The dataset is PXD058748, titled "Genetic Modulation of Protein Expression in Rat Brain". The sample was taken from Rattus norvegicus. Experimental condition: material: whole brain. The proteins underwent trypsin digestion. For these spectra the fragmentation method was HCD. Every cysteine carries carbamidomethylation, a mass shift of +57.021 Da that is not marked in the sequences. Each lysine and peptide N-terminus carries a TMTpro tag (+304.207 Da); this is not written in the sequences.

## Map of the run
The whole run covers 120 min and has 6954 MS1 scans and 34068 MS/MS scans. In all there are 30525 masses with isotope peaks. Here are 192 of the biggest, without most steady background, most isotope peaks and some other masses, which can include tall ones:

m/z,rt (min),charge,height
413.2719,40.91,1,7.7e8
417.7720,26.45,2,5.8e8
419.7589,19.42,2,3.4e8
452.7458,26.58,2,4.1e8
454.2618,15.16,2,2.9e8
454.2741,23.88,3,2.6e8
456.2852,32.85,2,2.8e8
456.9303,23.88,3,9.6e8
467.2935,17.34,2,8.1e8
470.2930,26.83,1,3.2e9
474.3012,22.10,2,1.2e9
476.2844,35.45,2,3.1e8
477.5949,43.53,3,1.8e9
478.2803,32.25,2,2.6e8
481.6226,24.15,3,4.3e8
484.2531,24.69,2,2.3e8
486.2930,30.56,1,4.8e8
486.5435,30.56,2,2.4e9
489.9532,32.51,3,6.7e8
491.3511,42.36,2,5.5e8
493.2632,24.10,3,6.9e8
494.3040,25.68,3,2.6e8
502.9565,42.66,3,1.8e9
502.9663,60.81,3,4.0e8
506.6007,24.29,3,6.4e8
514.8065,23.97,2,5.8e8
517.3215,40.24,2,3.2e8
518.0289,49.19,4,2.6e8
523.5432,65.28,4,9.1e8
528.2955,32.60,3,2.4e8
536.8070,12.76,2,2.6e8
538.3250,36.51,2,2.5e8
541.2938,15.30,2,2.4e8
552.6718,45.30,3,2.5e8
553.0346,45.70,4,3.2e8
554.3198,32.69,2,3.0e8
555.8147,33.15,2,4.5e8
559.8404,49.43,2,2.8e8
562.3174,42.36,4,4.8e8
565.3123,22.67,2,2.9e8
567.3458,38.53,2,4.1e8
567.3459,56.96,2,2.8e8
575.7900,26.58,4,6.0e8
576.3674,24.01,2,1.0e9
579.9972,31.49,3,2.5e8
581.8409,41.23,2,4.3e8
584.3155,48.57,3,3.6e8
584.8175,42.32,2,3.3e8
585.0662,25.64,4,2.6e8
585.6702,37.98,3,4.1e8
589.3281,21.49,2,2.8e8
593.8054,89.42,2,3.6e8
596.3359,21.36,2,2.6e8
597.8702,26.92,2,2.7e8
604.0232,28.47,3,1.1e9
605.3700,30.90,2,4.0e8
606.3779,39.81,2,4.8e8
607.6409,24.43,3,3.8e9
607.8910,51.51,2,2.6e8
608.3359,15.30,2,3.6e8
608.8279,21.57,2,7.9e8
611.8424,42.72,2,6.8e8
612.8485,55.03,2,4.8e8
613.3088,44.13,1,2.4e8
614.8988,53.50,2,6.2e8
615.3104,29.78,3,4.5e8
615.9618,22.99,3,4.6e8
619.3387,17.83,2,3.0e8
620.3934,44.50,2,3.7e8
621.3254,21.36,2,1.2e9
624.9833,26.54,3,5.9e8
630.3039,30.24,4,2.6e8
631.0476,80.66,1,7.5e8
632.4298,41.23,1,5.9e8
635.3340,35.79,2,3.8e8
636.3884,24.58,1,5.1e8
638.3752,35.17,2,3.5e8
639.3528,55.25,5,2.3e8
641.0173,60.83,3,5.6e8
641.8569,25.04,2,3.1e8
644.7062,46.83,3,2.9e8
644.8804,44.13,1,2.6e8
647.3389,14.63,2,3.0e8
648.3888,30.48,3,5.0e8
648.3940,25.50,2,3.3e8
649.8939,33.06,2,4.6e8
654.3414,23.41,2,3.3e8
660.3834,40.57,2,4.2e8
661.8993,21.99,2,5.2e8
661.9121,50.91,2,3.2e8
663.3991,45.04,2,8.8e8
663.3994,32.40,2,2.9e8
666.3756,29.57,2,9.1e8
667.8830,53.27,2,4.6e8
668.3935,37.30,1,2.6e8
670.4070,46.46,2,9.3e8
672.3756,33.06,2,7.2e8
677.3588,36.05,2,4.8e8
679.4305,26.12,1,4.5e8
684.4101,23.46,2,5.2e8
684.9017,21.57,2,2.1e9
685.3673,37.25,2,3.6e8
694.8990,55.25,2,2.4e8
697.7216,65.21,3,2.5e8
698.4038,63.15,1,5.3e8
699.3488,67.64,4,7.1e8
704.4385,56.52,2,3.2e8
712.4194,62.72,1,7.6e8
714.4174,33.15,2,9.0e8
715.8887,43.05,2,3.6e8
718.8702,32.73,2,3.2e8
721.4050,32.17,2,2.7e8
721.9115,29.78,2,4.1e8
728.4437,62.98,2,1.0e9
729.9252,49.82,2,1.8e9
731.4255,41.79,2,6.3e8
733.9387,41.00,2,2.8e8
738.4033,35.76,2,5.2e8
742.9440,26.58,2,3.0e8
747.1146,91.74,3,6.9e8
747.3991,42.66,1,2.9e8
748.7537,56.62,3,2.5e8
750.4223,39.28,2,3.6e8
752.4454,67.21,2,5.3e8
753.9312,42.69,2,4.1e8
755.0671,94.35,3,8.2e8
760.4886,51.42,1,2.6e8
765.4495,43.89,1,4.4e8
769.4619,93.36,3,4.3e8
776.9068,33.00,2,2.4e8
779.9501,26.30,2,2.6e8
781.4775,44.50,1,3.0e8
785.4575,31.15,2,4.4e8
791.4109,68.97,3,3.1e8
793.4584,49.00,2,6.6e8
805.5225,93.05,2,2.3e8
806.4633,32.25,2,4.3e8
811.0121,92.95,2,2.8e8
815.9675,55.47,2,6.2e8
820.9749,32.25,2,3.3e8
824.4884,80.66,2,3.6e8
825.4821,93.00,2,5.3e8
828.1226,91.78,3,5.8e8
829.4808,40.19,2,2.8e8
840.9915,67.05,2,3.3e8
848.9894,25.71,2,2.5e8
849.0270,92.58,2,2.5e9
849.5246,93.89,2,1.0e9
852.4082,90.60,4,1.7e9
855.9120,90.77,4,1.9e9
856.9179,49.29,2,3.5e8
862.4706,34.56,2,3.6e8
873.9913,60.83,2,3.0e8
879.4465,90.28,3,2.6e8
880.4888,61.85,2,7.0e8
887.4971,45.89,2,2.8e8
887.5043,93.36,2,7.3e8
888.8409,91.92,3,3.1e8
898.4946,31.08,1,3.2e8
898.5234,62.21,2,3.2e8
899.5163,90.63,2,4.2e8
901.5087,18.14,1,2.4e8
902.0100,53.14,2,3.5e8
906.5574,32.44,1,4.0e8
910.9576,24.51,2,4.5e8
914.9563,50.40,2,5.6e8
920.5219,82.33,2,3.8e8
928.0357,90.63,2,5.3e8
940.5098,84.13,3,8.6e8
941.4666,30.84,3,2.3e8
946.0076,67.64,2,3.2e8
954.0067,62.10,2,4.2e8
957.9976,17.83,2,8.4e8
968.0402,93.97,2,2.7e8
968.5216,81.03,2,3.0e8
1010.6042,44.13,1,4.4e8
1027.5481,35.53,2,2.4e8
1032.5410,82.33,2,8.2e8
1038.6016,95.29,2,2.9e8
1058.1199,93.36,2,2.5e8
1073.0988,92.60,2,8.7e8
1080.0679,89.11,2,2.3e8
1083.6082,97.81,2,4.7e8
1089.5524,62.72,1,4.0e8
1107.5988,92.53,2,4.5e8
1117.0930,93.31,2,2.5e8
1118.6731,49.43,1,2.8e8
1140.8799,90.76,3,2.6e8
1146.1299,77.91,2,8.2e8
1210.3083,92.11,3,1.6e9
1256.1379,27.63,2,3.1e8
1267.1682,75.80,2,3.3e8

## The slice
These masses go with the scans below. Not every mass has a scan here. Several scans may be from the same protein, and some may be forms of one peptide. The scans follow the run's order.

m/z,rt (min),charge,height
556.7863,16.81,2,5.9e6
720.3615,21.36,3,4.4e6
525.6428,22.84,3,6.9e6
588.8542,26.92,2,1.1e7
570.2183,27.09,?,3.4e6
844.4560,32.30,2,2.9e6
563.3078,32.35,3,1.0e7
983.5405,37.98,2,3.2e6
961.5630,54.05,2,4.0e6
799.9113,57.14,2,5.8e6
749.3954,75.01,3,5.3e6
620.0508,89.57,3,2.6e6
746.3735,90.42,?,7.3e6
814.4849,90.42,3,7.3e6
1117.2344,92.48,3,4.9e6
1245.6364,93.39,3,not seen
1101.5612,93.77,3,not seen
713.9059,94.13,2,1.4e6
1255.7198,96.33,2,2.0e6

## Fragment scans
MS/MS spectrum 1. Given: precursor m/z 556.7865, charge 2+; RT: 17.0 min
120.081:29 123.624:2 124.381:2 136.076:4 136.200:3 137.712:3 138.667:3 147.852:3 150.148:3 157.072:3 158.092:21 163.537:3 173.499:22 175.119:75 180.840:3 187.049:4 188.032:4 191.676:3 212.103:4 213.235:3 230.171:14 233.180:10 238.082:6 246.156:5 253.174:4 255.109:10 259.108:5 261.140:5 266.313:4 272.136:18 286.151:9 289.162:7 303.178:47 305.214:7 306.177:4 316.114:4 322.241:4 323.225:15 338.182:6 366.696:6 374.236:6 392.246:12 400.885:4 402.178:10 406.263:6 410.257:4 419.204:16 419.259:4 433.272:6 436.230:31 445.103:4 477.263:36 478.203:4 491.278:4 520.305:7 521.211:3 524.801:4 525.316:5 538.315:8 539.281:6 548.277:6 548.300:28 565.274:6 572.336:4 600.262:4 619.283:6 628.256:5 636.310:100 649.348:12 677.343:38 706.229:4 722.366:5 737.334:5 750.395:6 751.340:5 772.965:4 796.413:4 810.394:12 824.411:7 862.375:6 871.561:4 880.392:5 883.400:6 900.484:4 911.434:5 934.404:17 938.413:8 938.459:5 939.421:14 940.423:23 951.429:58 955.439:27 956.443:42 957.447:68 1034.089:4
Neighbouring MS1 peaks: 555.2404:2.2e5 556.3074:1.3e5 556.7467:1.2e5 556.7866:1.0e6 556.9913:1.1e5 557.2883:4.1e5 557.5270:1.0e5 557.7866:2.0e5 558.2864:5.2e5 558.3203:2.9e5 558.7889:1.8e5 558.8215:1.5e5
Match: GDAEFNR
P(correct): 99%
Could also be: none in contention
Ions assigned: [(175.119, "y1"), (289.162, "y2"), (436.230, "y3"), (565.274, "y4"), (636.310, "y5"), (751.340, "y6"), (477.263, "b2"), (548.300, "b3"), (677.343, "b4"), (824.411, "b5"), (938.459, "b6"), (158.092, "y1-17"), (272.136, "y2-17"), (419.204, "y3-17"), (619.283, "y5-17"), (520.305, "a3"), (649.348, "a4"), (796.413, "a5"), (548.277, "p-17^2+"), (316.114, "internal DAE"), (120.081, "Imm-F"), (305.214, "whole tag")]

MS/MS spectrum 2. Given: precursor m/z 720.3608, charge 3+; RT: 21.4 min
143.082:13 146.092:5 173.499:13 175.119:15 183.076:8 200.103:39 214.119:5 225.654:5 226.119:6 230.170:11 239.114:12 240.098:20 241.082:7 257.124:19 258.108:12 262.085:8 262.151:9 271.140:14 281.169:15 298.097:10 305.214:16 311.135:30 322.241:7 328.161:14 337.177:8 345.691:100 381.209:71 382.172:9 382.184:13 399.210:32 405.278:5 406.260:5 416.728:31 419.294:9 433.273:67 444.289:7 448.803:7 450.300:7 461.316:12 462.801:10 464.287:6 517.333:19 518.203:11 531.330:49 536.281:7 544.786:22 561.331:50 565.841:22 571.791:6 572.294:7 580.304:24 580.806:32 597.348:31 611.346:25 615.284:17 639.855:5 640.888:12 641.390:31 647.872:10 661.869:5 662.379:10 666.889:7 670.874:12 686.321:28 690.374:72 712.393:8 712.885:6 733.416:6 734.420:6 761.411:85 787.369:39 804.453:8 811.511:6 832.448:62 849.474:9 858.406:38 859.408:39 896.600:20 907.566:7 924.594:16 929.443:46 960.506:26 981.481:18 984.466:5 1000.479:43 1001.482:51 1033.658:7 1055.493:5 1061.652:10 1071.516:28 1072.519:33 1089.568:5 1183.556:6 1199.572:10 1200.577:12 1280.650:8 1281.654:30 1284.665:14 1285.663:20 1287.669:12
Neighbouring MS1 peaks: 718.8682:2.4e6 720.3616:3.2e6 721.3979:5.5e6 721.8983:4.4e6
Match: QQEAAQQAAAATASEHSR
P(correct): 99%
Could also be: none in contention
Ions assigned: [(175.119, "y1"), (262.151, "y2"), (399.210, "y3"), (615.284, "y5"), (686.321, "y6"), (787.369, "y7"), (858.406, "y8"), (929.443, "y9"), (1000.479, "y10"), (1071.516, "y11"), (1199.572, "y12"), (433.273, "b1"), (561.331, "b2"), (690.374, "b3"), (761.411, "b4"), (832.448, "b5"), (960.506, "b6"), (382.184, "y3-17"), (984.466, "b17-17^2+"), (405.278, "a1"), (662.379, "a3"), (733.416, "a4"), (804.453, "a5"), (214.119, "internal AAA"), (271.140, "internal AAQ"), (328.161, "internal AQQ"), (305.214, "whole tag"), (859.408, "y8 iso1"), (1001.482, "y10 iso1"), (1072.519, "y11 iso1"), (1200.577, "y12 iso1")]

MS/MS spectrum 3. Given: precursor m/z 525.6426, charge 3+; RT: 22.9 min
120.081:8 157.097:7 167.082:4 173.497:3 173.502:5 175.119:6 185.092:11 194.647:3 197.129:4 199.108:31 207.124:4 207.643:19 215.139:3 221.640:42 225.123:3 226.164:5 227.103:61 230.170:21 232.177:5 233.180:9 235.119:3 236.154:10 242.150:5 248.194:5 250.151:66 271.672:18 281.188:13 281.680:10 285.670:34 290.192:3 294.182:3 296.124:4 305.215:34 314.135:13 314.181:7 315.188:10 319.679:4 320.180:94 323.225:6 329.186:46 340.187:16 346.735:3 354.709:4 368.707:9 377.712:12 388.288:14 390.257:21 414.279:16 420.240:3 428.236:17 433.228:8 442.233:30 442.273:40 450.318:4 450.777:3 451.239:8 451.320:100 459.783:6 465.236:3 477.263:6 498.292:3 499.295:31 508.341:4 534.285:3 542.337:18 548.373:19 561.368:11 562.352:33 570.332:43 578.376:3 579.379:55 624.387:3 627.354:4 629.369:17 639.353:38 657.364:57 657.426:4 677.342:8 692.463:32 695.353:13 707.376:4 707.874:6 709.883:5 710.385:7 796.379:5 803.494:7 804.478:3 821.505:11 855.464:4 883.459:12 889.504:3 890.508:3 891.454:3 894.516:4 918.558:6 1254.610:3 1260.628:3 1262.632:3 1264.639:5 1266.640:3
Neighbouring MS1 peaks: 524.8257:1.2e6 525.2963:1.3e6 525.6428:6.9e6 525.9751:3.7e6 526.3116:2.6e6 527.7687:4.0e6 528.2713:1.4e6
Match: HGASPELQK
P(correct): 99%
Could also be: none in contention
Ions assigned: [(451.320, "y1"), (226.164, "y1^2+"), (579.379, "y2"), (290.192, "y2^2+"), (692.463, "y3"), (346.735, "y3^2+"), (821.505, "y4"), (918.558, "y5"), (459.783, "y5^2+"), (442.273, "b1"), (221.640, "b1^2+"), (499.295, "b2"), (250.151, "b2^2+"), (570.332, "b3"), (285.670, "b3^2+"), (657.364, "b4"), (329.186, "b4^2+"), (377.712, "b5^2+"), (883.459, "b6"), (442.233, "b6^2+"), (561.368, "y2-18"), (562.352, "y2-17"), (281.680, "y2-17^2+"), (803.494, "y4-18"), (804.478, "y4-17"), (450.777, "y5-18^2+"), (639.353, "b4-18"), (320.180, "b4-18^2+"), (368.707, "b5-18^2+"), (433.228, "b6-18^2+"), (414.279, "a1"), (542.337, "a3"), (629.369, "a4"), (855.464, "a6"), (157.097, "internal SP-28"), (167.082, "internal SP-18"), (185.092, "internal SP"), (199.108, "internal PE-28"), (227.103, "internal PE"), (242.150, "internal LQ"), (296.124, "internal SPE-18"), (314.135, "internal SPE"), (340.187, "internal PEL"), (305.215, "whole tag")]

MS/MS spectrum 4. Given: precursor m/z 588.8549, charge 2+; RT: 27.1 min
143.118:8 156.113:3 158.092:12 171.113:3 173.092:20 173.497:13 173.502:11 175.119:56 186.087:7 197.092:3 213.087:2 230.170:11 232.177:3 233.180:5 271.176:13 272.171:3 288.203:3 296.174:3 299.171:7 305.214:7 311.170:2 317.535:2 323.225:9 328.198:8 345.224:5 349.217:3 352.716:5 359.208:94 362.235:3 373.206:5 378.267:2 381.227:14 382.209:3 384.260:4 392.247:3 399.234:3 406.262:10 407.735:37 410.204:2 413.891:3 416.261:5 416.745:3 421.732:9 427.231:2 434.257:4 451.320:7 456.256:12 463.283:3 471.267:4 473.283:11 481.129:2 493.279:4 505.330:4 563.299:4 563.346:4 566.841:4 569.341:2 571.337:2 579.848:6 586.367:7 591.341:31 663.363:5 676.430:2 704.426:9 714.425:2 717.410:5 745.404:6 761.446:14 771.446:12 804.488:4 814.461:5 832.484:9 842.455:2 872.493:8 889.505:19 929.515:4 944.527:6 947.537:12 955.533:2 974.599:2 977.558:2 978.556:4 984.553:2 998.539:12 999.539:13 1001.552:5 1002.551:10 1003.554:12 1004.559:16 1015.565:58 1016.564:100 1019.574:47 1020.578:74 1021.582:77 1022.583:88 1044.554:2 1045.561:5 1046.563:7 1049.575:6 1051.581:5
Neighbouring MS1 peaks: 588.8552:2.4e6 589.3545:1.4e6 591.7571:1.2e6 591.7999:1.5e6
Match: SAQLGAGLR
P(correct): 50%
Could also be: SAQGLAGLR, 20%; none of these, 30%
Ions assigned (top candidate): [(175.119, "y1"), (288.203, "y2"), (345.224, "y3"), (416.261, "y4"), (473.283, "y5"), (586.367, "y6"), (714.425, "y7"), (392.247, "b1"), (463.283, "b2"), (591.341, "b3"), (704.426, "b4"), (761.446, "b5"), (832.484, "b6"), (889.505, "b7"), (158.092, "y1-17"), (271.176, "y2-17"), (328.198, "y3-17"), (399.234, "y4-17"), (456.256, "y5-17"), (569.341, "y6-17"), (563.346, "a3"), (676.430, "a4"), (804.488, "a6"), (579.848, "p-18^2+"), (186.087, "internal GAG"), (299.171, "internal QLG"), (305.214, "whole tag")]

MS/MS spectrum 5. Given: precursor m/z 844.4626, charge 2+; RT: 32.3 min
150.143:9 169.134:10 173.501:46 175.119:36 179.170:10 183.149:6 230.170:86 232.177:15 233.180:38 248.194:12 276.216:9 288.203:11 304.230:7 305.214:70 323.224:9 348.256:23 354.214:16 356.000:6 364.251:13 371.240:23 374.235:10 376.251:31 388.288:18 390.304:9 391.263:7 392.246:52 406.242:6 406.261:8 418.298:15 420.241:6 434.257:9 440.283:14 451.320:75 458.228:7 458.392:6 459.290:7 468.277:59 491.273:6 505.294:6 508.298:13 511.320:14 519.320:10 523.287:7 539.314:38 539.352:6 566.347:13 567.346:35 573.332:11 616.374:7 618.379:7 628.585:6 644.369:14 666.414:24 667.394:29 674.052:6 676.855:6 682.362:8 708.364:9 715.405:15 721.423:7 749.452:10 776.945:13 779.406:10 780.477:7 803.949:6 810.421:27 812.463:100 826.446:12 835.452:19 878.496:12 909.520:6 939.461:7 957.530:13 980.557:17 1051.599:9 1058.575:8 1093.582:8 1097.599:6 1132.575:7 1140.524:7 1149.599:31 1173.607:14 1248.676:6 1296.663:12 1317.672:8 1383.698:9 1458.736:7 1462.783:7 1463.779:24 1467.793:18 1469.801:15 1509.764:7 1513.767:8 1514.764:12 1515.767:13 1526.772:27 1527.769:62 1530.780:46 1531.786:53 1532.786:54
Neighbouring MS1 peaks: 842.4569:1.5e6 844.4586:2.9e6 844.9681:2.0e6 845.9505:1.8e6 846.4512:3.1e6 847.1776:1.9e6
Match: SFPIEQSSHPVR
P(correct): 90%
Could also be: none in contention
Ions assigned: [(175.119, "y1"), (371.240, "y3"), (508.298, "y4"), (682.362, "y6"), (810.421, "y7"), (939.461, "y8"), (1149.599, "y10"), (1296.663, "y11"), (392.246, "b1"), (539.314, "b2"), (749.452, "b4"), (878.496, "b5"), (1093.582, "b7"), (1317.672, "b9"), (354.214, "y3-17"), (491.273, "y4-17"), (1132.575, "y10-17"), (364.251, "a1"), (511.320, "a2"), (835.452, "p-18^2+"), (305.214, "whole tag")]

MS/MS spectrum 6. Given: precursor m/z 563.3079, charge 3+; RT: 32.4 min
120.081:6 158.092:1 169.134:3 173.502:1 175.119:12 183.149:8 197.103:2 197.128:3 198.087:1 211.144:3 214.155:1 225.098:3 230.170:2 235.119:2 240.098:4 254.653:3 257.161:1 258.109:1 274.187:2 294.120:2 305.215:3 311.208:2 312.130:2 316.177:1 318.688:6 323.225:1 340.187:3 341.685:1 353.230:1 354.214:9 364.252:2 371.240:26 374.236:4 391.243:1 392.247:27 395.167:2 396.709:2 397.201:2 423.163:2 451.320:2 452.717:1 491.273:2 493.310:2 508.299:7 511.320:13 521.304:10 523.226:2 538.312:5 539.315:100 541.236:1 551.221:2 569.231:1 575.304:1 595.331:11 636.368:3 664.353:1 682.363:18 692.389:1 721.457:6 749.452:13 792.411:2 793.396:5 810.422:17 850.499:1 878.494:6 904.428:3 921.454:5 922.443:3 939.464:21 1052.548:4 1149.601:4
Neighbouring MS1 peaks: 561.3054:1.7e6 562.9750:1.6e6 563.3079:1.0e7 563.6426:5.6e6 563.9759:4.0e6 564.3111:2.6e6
Same neutral mass as scan 5, at another charge and at about the same time. Shared peaks include that scan's b5, y1, y3, y4, y6, y7, y8 and y10.
Match: SFPIEQSSHPVR
P(correct): 99%
Could also be: none in contention
Ions assigned: [(175.119, "y1"), (274.187, "y2"), (371.240, "y3"), (508.299, "y4"), (254.653, "y4^2+"), (595.331, "y5"), (682.363, "y6"), (341.685, "y6^2+"), (810.422, "y7"), (939.464, "y8"), (1052.548, "y9"), (1149.601, "y10"), (575.304, "y10^2+"), (392.247, "b1"), (539.315, "b2"), (636.368, "b3"), (749.452, "b4"), (878.494, "b5"), (158.092, "y1-17"), (257.161, "y2-17"), (353.230, "y3-18"), (354.214, "y3-17"), (491.273, "y4-17"), (664.353, "y6-18"), (792.411, "y7-18"), (793.396, "y7-17"), (396.709, "y7-18^2+"), (397.201, "y7-17^2+"), (921.454, "y8-18"), (922.443, "y8-17"), (521.304, "b2-18"), (364.252, "a1"), (511.320, "a2"), (721.457, "a4"), (850.499, "a5"), (169.134, "internal PV-28"), (183.149, "internal PI-28"), (197.103, "internal SH-28"), (197.128, "internal PV"), (211.144, "internal PI"), (225.098, "internal SH"), (235.119, "internal HP"), (240.098, "internal EQ-18"), (258.109, "internal EQ"), (294.120, "internal SSH-18"), (312.130, "internal SSH"), (340.187, "internal PIE"), (120.081, "Imm-F"), (305.215, "whole tag")]

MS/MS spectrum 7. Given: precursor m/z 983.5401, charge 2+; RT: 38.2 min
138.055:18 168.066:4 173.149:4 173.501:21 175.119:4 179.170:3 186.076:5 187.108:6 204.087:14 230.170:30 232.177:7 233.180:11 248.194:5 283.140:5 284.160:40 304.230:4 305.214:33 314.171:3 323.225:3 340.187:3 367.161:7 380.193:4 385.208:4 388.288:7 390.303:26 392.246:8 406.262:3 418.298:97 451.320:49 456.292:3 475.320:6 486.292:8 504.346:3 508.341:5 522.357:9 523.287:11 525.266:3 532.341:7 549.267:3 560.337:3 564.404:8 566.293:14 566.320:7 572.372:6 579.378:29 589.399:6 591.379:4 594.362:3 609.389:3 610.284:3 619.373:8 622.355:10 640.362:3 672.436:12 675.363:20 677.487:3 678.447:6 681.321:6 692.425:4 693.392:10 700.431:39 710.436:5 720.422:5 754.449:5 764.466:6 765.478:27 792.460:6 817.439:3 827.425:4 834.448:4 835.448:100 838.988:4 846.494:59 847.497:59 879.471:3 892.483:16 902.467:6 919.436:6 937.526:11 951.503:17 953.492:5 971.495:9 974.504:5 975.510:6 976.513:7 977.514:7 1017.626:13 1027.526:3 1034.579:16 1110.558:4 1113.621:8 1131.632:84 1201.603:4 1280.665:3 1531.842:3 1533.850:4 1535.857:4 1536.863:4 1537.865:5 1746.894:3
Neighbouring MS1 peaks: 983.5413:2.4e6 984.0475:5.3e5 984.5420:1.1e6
Match: IGGSTDPPGDSVGAK
P(correct): 99%
Could also be: none in contention
Ions assigned: [(451.320, "y1"), (522.357, "y2"), (579.378, "y3"), (678.447, "y4"), (765.478, "y5"), (937.526, "y7"), (1034.579, "y8"), (1131.632, "y9"), (566.320, "y9^2+"), (418.298, "b1"), (475.320, "b2"), (532.341, "b3"), (619.373, "b4"), (720.422, "b5"), (835.448, "b6"), (1201.603, "b10"), (1113.621, "y9-18"), (817.439, "b6-18"), (390.303, "a1"), (504.346, "a3"), (591.379, "a4"), (692.425, "a5"), (187.108, "internal SV"), (367.161, "internal DPPG"), (305.214, "whole tag")]

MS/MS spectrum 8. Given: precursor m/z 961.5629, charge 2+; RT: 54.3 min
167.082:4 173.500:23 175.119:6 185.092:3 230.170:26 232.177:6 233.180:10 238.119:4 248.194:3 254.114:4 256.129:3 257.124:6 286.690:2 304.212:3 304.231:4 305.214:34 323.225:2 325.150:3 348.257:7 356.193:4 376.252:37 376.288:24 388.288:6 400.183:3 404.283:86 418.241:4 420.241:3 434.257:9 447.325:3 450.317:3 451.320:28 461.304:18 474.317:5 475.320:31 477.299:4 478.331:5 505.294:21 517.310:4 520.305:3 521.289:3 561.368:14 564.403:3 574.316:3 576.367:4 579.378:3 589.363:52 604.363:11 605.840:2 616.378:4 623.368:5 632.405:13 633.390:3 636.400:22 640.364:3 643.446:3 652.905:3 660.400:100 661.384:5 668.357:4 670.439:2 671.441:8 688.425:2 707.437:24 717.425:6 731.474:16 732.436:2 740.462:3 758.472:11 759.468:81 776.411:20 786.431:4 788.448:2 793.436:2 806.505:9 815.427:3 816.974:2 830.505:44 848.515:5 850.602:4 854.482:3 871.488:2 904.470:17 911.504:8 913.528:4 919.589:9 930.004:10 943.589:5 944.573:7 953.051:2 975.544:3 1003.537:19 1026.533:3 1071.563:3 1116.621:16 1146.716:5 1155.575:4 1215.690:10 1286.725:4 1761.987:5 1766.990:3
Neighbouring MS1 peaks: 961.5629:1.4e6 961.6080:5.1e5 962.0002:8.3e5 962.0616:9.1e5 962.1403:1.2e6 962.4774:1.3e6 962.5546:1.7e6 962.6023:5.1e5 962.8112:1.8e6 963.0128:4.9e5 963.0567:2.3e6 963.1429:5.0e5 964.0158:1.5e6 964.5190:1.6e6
Match: AEVGDQVLVAGQK
P(correct): 99%
Could also be: none in contention
Ions assigned: [(451.320, "y1"), (579.378, "y2"), (636.400, "y3"), (707.437, "y4"), (806.505, "y5"), (919.589, "y6"), (1146.716, "y8"), (376.252, "b1"), (505.294, "b2"), (604.363, "b3"), (661.384, "b4"), (776.411, "b5"), (904.470, "b6"), (1003.537, "b7"), (1116.621, "b8"), (1215.690, "b9"), (1286.725, "b10"), (561.368, "y2-18"), (348.257, "a1"), (477.299, "a2"), (576.367, "a3"), (633.390, "a4"), (975.544, "a7"), (953.051, "p-17^2+"), (257.124, "internal AGQ"), (356.193, "internal VAGQ"), (400.183, "internal VGDQ"), (305.214, "whole tag")]

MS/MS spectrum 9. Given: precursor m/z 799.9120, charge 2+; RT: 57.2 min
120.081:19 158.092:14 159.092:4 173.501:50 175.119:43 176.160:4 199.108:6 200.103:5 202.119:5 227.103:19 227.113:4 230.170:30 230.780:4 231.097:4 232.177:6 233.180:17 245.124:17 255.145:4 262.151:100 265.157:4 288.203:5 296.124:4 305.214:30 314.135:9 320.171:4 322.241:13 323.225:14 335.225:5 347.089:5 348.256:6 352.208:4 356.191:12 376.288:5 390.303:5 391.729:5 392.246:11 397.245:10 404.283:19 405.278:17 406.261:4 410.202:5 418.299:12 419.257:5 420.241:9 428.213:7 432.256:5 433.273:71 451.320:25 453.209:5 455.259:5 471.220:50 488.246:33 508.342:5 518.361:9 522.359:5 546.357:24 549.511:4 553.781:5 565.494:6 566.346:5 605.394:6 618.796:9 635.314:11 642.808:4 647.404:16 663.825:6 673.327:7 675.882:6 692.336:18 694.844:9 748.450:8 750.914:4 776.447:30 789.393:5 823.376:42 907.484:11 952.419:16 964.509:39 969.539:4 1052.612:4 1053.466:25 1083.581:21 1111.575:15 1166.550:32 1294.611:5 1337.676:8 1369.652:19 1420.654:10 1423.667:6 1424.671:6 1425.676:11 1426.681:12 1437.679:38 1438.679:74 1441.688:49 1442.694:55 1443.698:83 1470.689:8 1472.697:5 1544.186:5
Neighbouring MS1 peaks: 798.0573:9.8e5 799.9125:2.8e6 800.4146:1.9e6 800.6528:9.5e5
Match: QLTEMGFPESR
P(correct): 99%
Could also be: none in contention
Ions assigned: [(175.119, "y1"), (262.151, "y2"), (488.246, "y4"), (635.314, "y5"), (692.336, "y6"), (823.376, "y7"), (952.419, "y8"), (1053.466, "y9"), (1166.550, "y10"), (433.273, "b1"), (546.357, "b2"), (647.404, "b3"), (776.447, "b4"), (907.484, "b5"), (964.509, "b6"), (1111.575, "b7"), (1337.676, "b9"), (158.092, "y1-17"), (245.124, "y2-17"), (471.220, "y4-17"), (405.278, "a1"), (518.361, "a2"), (748.450, "a4"), (1083.581, "a7"), (199.108, "internal PE-28"), (227.103, "internal PE"), (231.097, "internal TE"), (296.124, "internal PES-18"), (314.135, "internal PES"), (120.081, "Imm-F"), (305.214, "whole tag")]

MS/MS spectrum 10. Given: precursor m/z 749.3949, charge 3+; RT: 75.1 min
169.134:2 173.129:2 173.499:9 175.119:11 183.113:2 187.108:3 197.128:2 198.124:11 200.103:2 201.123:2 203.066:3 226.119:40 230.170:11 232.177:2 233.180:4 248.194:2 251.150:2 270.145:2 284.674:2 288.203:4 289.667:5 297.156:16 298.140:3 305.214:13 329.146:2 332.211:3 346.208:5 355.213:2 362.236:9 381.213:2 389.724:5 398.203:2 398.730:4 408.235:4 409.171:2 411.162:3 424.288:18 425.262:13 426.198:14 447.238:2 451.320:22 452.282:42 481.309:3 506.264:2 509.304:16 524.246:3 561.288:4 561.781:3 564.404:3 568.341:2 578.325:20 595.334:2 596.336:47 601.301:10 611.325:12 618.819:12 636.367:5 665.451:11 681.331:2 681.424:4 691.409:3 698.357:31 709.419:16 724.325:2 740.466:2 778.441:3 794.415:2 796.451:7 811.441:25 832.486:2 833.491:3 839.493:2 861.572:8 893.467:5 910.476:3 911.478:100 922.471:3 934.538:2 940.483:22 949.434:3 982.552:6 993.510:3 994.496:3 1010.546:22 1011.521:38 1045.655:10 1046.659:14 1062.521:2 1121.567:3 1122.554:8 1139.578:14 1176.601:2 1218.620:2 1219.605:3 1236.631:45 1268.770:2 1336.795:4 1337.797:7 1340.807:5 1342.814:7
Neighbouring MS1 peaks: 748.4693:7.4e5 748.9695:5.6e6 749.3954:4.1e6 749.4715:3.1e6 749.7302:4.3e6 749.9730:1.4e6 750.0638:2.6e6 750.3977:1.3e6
Match: GFSLSDVPQAEISGEHLR
P(correct): 99%
Could also be: none in contention
Ions assigned: [(175.119, "y1"), (288.203, "y2"), (425.262, "y3"), (611.325, "y5"), (698.357, "y6"), (811.441, "y7"), (940.483, "y8"), (1011.521, "y9"), (506.264, "y9^2+"), (1139.578, "y10"), (1236.631, "y11"), (618.819, "y11^2+"), (362.236, "b1"), (509.304, "b2"), (596.336, "b3"), (709.419, "b4"), (796.451, "b5"), (911.478, "b6"), (1010.546, "b7"), (408.235, "y3-17"), (681.331, "y6-17"), (794.415, "y7-17"), (922.471, "y8-18"), (993.510, "y9-18"), (994.496, "y9-17"), (1121.567, "y10-18"), (1122.554, "y10-17"), (561.288, "y10-18^2+"), (561.781, "y10-17^2+"), (1219.605, "y11-17"), (578.325, "b3-18"), (691.409, "b4-18"), (778.441, "b5-18"), (893.467, "b6-18"), (1218.620, "b9-17"), (481.309, "a2"), (568.341, "a3"), (681.424, "a4"), (982.552, "a7"), (169.134, "internal VP-28"), (173.129, "internal SL-28"), (183.113, "internal SL-18"), (197.128, "internal VP"), (198.124, "internal PQ-28"), (200.103, "internal QA"), (201.123, "internal SL"), (203.066, "internal SD"), (226.119, "internal PQ"), (251.150, "internal HL"), (297.156, "internal PQA"), (329.146, "internal QAE"), (411.162, "internal SGEH"), (426.198, "internal PQAE"), (305.214, "whole tag")]

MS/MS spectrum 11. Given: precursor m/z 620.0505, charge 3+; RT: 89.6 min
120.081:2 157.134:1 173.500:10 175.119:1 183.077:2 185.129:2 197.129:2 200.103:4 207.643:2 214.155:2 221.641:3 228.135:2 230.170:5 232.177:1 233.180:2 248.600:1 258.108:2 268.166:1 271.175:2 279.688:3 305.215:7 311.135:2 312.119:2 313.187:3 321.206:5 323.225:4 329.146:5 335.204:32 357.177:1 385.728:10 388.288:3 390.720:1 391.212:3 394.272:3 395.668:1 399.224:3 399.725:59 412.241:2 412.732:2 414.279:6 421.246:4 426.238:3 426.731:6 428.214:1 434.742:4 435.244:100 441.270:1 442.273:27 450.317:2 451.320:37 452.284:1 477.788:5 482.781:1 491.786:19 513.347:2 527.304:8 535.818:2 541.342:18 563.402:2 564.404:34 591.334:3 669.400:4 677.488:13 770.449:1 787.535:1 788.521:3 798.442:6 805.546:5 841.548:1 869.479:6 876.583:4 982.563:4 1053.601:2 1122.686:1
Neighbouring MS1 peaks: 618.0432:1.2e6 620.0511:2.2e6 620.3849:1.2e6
Match: HVQEALAQLLK
P(correct): 99%
Could also be: none in contention
Ions assigned: [(451.320, "y1"), (564.404, "y2"), (677.488, "y3"), (805.546, "y4"), (876.583, "y5"), (442.273, "b1"), (221.641, "b1^2+"), (541.342, "b2"), (271.175, "b2^2+"), (669.400, "b3"), (335.204, "b3^2+"), (798.442, "b4"), (399.725, "b4^2+"), (869.479, "b5"), (435.244, "b5^2+"), (982.563, "b6"), (491.786, "b6^2+"), (1053.601, "b7"), (527.304, "b7^2+"), (591.334, "b8^2+"), (787.535, "y4-18"), (788.521, "y4-17"), (390.720, "b4-18^2+"), (391.212, "b4-17^2+"), (426.238, "b5-18^2+"), (426.731, "b5-17^2+"), (482.781, "b6-18^2+"), (414.279, "a1"), (513.347, "a2"), (770.449, "a4"), (157.134, "internal AL-28"), (185.129, "internal AL"), (200.103, "internal AQ"), (228.135, "internal VQ"), (258.108, "internal QE"), (311.135, "internal QEA-18"), (313.187, "internal LAQ"), (329.146, "internal QEA"), (357.177, "internal VQE"), (428.214, "internal VQEA"), (305.215, "whole tag")]

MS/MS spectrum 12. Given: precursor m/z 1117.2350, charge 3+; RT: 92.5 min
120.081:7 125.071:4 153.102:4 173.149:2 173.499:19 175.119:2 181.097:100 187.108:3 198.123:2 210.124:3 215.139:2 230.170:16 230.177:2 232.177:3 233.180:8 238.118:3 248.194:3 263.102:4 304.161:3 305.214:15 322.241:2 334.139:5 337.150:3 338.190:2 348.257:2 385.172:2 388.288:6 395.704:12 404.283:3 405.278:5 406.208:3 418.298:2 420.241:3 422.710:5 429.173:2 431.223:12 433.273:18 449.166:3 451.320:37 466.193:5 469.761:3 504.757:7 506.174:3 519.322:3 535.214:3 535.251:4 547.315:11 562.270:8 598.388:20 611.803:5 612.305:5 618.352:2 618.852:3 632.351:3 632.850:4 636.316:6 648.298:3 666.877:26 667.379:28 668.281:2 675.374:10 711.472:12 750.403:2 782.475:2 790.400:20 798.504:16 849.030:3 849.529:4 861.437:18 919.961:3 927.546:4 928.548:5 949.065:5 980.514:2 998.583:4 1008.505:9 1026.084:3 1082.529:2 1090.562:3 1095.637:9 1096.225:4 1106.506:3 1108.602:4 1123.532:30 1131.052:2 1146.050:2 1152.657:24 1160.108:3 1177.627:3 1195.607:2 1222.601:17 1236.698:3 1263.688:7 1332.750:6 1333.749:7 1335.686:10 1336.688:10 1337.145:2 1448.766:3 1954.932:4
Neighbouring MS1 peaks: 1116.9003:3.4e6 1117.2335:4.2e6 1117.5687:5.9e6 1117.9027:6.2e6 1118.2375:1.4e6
Match: QNQDAFDVIITDSSDPM[+15.9949]GPAESLFK
P(correct): 90%
Could also be: none in contention
Ions assigned: [(451.320, "y1"), (598.388, "y2"), (711.472, "y3"), (798.504, "y4"), (927.546, "y5"), (998.583, "y6"), (1095.637, "y7"), (1152.657, "y8"), (433.273, "b1"), (547.315, "b2"), (675.374, "b3"), (790.400, "b4"), (861.437, "b5"), (1008.505, "b6"), (1123.532, "b7"), (1222.601, "b8"), (1335.686, "b9"), (1448.766, "b10"), (1332.750, "y10-64"), (1106.506, "b7-17"), (405.278, "a1"), (519.322, "a2"), (980.514, "a6"), (334.139, "internal DAF"), (385.172, "internal PAES"), (429.173, "internal NQDA"), (449.166, "internal DAFD"), (120.081, "Imm-F"), (305.214, "whole tag"), (1333.749, "y10-64 iso1"), (1336.688, "b9 iso1")]

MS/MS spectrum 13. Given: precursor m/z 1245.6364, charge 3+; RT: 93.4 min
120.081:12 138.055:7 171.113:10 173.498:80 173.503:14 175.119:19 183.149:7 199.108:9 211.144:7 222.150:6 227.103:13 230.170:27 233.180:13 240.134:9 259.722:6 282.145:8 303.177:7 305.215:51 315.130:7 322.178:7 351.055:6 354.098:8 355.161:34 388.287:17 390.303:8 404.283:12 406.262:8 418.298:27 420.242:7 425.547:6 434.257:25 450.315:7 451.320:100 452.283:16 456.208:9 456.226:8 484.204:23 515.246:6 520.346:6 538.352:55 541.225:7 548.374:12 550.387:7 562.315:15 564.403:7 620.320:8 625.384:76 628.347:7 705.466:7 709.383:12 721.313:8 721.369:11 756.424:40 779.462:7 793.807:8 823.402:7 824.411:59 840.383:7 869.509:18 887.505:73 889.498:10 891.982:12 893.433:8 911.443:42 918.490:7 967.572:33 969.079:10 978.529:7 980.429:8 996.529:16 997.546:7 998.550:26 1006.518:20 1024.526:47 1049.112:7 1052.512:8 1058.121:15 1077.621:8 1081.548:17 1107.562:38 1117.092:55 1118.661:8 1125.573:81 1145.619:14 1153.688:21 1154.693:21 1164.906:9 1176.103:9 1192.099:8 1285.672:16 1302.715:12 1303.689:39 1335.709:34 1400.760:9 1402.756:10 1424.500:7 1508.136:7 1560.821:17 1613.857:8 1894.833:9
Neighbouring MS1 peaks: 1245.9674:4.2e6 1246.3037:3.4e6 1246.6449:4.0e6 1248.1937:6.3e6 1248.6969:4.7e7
Match: EQFDSLTPLPEQEGPTTGTVGTFELMSSK
P(correct): 99%
Could also be: none in contention
Ions assigned: [(451.320, "y1"), (538.352, "y2"), (625.384, "y3"), (756.424, "y4"), (869.509, "y5"), (998.550, "y6"), (1145.619, "y7"), (1303.689, "y9"), (1402.756, "y10"), (1560.821, "y12"), (434.257, "b1"), (562.315, "b2"), (709.383, "b3"), (824.411, "b4"), (911.443, "b5"), (1024.526, "b6"), (1125.573, "b7"), (1335.709, "b9"), (520.346, "y2-18"), (1285.672, "y9-18"), (893.433, "b5-18"), (1006.518, "b6-18"), (1107.562, "b7-18"), (406.262, "a1"), (996.529, "a6"), (171.113, "internal TP-28"), (183.149, "internal PL-28"), (199.108, "internal TP"), (211.144, "internal PL"), (227.103, "internal PE"), (315.130, "internal QEG"), (355.161, "internal PEQ"), (484.204, "internal PEQE"), (541.225, "internal PEQEG"), (120.081, "Imm-F"), (305.215, "whole tag")]

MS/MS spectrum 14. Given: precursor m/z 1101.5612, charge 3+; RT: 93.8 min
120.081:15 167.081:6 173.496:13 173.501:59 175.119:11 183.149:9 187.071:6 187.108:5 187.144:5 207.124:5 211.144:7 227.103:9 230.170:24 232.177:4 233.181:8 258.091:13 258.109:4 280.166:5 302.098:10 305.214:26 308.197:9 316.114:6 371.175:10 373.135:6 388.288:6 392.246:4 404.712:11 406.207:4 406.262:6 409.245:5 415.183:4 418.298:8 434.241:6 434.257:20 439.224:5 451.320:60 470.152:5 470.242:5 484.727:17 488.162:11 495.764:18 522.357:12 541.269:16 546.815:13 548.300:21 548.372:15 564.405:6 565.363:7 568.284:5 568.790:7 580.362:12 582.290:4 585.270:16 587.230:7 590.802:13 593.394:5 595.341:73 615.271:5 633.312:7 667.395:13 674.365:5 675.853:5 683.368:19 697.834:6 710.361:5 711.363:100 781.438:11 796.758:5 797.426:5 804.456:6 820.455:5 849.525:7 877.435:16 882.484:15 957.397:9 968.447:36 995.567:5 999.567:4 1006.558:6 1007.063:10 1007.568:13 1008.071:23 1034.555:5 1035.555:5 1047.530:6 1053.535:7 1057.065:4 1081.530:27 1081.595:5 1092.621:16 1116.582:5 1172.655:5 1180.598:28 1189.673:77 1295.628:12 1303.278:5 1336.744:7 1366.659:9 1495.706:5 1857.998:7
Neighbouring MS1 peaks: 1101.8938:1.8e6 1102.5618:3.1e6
Match: ENYPCLVDAEGDVISFPPITNSEK
P(correct): 99%
Could also be: none in contention
Ions assigned: [(451.320, "y1"), (580.362, "y2"), (667.395, "y3"), (781.438, "y4"), (882.484, "y5"), (995.567, "y6"), (1092.621, "y7"), (546.815, "y7^2+"), (1189.673, "y8"), (595.341, "y8^2+"), (1336.744, "y9"), (434.257, "b1"), (548.300, "b2"), (711.363, "b3"), (968.447, "b5"), (1081.530, "b6"), (1180.598, "b7"), (1295.628, "b8"), (1366.659, "b9"), (1495.706, "b10"), (1172.655, "y8-17"), (1053.535, "y17-17^2+"), (406.262, "a1"), (683.368, "a3"), (183.149, "internal PI-28"), (187.071, "internal DA"), (211.144, "internal PI"), (258.091, "internal PC"), (258.109, "internal AEG"), (302.098, "internal EGD"), (308.197, "internal PPI"), (316.114, "internal DAE"), (371.175, "internal PCL"), (373.135, "internal DAEG"), (409.245, "internal PPIT"), (415.183, "internal VDAE"), (470.242, "internal PCLV"), (585.270, "internal PCLVD"), (120.081, "Imm-F"), (305.214, "whole tag")]

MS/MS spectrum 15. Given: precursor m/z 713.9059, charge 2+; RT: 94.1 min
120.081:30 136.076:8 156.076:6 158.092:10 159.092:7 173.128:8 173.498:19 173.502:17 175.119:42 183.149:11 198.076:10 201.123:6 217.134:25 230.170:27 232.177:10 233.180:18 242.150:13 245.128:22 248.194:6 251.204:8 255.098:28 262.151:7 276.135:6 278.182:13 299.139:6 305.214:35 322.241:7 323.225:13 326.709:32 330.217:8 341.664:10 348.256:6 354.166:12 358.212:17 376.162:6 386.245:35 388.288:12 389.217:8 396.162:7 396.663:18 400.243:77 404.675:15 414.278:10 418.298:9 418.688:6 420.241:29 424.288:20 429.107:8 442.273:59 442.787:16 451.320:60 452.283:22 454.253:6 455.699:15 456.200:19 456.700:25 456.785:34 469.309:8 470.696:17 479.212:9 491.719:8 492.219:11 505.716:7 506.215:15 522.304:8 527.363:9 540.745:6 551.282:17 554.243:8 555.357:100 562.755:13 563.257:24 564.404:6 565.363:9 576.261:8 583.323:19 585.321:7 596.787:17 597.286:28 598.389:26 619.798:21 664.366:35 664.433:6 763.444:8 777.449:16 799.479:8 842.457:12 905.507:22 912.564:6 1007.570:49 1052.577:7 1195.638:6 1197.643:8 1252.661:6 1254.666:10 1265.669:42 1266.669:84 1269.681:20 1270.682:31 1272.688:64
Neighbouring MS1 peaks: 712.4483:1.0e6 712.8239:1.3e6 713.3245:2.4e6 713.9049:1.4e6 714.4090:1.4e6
Match: DMILQFISR
P(correct): 99%
Could also be: none in contention
Ions assigned: [(175.119, "y1"), (262.151, "y2"), (522.304, "y4"), (763.444, "y6"), (1007.570, "y8"), (420.241, "b1"), (551.282, "b2"), (664.366, "b3"), (777.449, "b4"), (905.507, "b5"), (1052.577, "b6"), (158.092, "y1-17"), (358.212, "y3-17"), (120.081, "Imm-F"), (305.214, "whole tag")]

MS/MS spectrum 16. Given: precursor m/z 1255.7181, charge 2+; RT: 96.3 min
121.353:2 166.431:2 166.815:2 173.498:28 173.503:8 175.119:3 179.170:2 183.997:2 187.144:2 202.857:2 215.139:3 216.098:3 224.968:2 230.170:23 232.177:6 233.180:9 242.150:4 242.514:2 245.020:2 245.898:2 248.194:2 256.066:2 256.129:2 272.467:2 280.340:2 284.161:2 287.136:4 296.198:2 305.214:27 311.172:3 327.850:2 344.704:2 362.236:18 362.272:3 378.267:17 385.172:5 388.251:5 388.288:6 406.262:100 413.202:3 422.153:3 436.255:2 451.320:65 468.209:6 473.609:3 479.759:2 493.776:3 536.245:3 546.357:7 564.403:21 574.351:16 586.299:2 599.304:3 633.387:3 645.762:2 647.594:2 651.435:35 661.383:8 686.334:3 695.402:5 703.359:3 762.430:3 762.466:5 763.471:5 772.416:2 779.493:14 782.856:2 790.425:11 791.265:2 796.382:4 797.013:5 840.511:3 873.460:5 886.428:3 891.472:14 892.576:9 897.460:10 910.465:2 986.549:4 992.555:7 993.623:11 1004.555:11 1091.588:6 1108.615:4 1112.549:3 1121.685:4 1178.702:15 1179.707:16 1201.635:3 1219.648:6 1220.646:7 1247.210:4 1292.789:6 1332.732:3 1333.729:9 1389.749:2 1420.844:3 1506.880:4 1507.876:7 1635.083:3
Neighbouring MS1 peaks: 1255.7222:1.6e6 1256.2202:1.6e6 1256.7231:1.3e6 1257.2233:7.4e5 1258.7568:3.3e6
Match: TPASETLSQLGQTLQSLK
P(correct): 99%
Could also be: none in contention
Ions assigned: [(451.320, "y1"), (564.403, "y2"), (651.435, "y3"), (779.493, "y4"), (892.576, "y5"), (993.623, "y6"), (1121.685, "y7"), (1178.702, "y8"), (1506.880, "y11"), (406.262, "b1"), (574.351, "b3"), (661.383, "b4"), (790.425, "b5"), (891.472, "b6"), (1004.555, "b7"), (1091.588, "b8"), (1219.648, "b9"), (1332.732, "b10"), (1389.749, "b11"), (762.466, "y4-17"), (772.416, "b5-18"), (873.460, "b6-18"), (986.549, "b7-18"), (1201.635, "b9-18"), (378.267, "a1"), (546.357, "a3"), (633.387, "a4"), (762.430, "a5"), (1247.210, "p-17^2+"), (187.144, "internal TL-28"), (215.139, "internal TL"), (216.098, "internal SQ"), (242.150, "internal QL"), (256.129, "internal PAS"), (287.136, "internal GQT"), (385.172, "internal PASE"), (599.304, "internal PASETL"), (305.214, "whole tag"), (1179.707, "y8 iso1"), (1220.646, "b9 iso1"), (1507.876, "y11 iso1")]

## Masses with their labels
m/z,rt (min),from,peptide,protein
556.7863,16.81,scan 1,GDAEFNR,Actn4
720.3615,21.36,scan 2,QQEAAQQAAAATASEHSR,Scn1a
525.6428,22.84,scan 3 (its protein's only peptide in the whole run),HGASPELQK,Pex11b (rests on one peptide)
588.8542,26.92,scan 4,SAQLGAGLR (uncertain),-
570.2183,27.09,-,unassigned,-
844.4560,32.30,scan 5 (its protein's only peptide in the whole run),SFPIEQSSHPVR,Wdr13 (rests on one peptide)
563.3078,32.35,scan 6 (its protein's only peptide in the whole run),SFPIEQSSHPVR,Wdr13 (rests on one peptide)
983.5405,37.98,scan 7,IGGSTDPPGDSVGAK,Clip3
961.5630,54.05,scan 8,AEVGDQVLVAGQK,Clip3
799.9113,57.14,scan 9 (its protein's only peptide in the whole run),QLTEMGFPESR,Ubac1 (rests on one peptide)
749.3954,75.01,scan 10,GFSLSDVPQAEISGEHLR,Gpc1
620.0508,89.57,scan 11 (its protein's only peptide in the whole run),HVQEALAQLLK,Cd93 (rests on one peptide)
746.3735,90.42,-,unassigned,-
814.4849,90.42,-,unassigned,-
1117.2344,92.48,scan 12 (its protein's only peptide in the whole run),QNQDAFDVIITDSSDPM[+15.9949]GPAESLFK,Srm (rests on one peptide)
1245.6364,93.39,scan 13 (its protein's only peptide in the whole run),EQFDSLTPLPEQEGPTTGTVGTFELMSSK,Rapgef4 (rests on one peptide)
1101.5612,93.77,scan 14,ENYPCLVDAEGDVISFPPITNSEK,Lrrc47
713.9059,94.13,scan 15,DMILQFISR,Dnm2
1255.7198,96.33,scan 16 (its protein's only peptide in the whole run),TPASETLSQLGQTLQSLK,Nptx1 (rests on one peptide)

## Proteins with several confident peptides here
- Scans 7 and 8: 2 peptides of Similar to CLIP-170-related protein (Predicted) (Clip3, A6J9W1). These scans cover residues 416-428 and 485-499 of its 547 residues.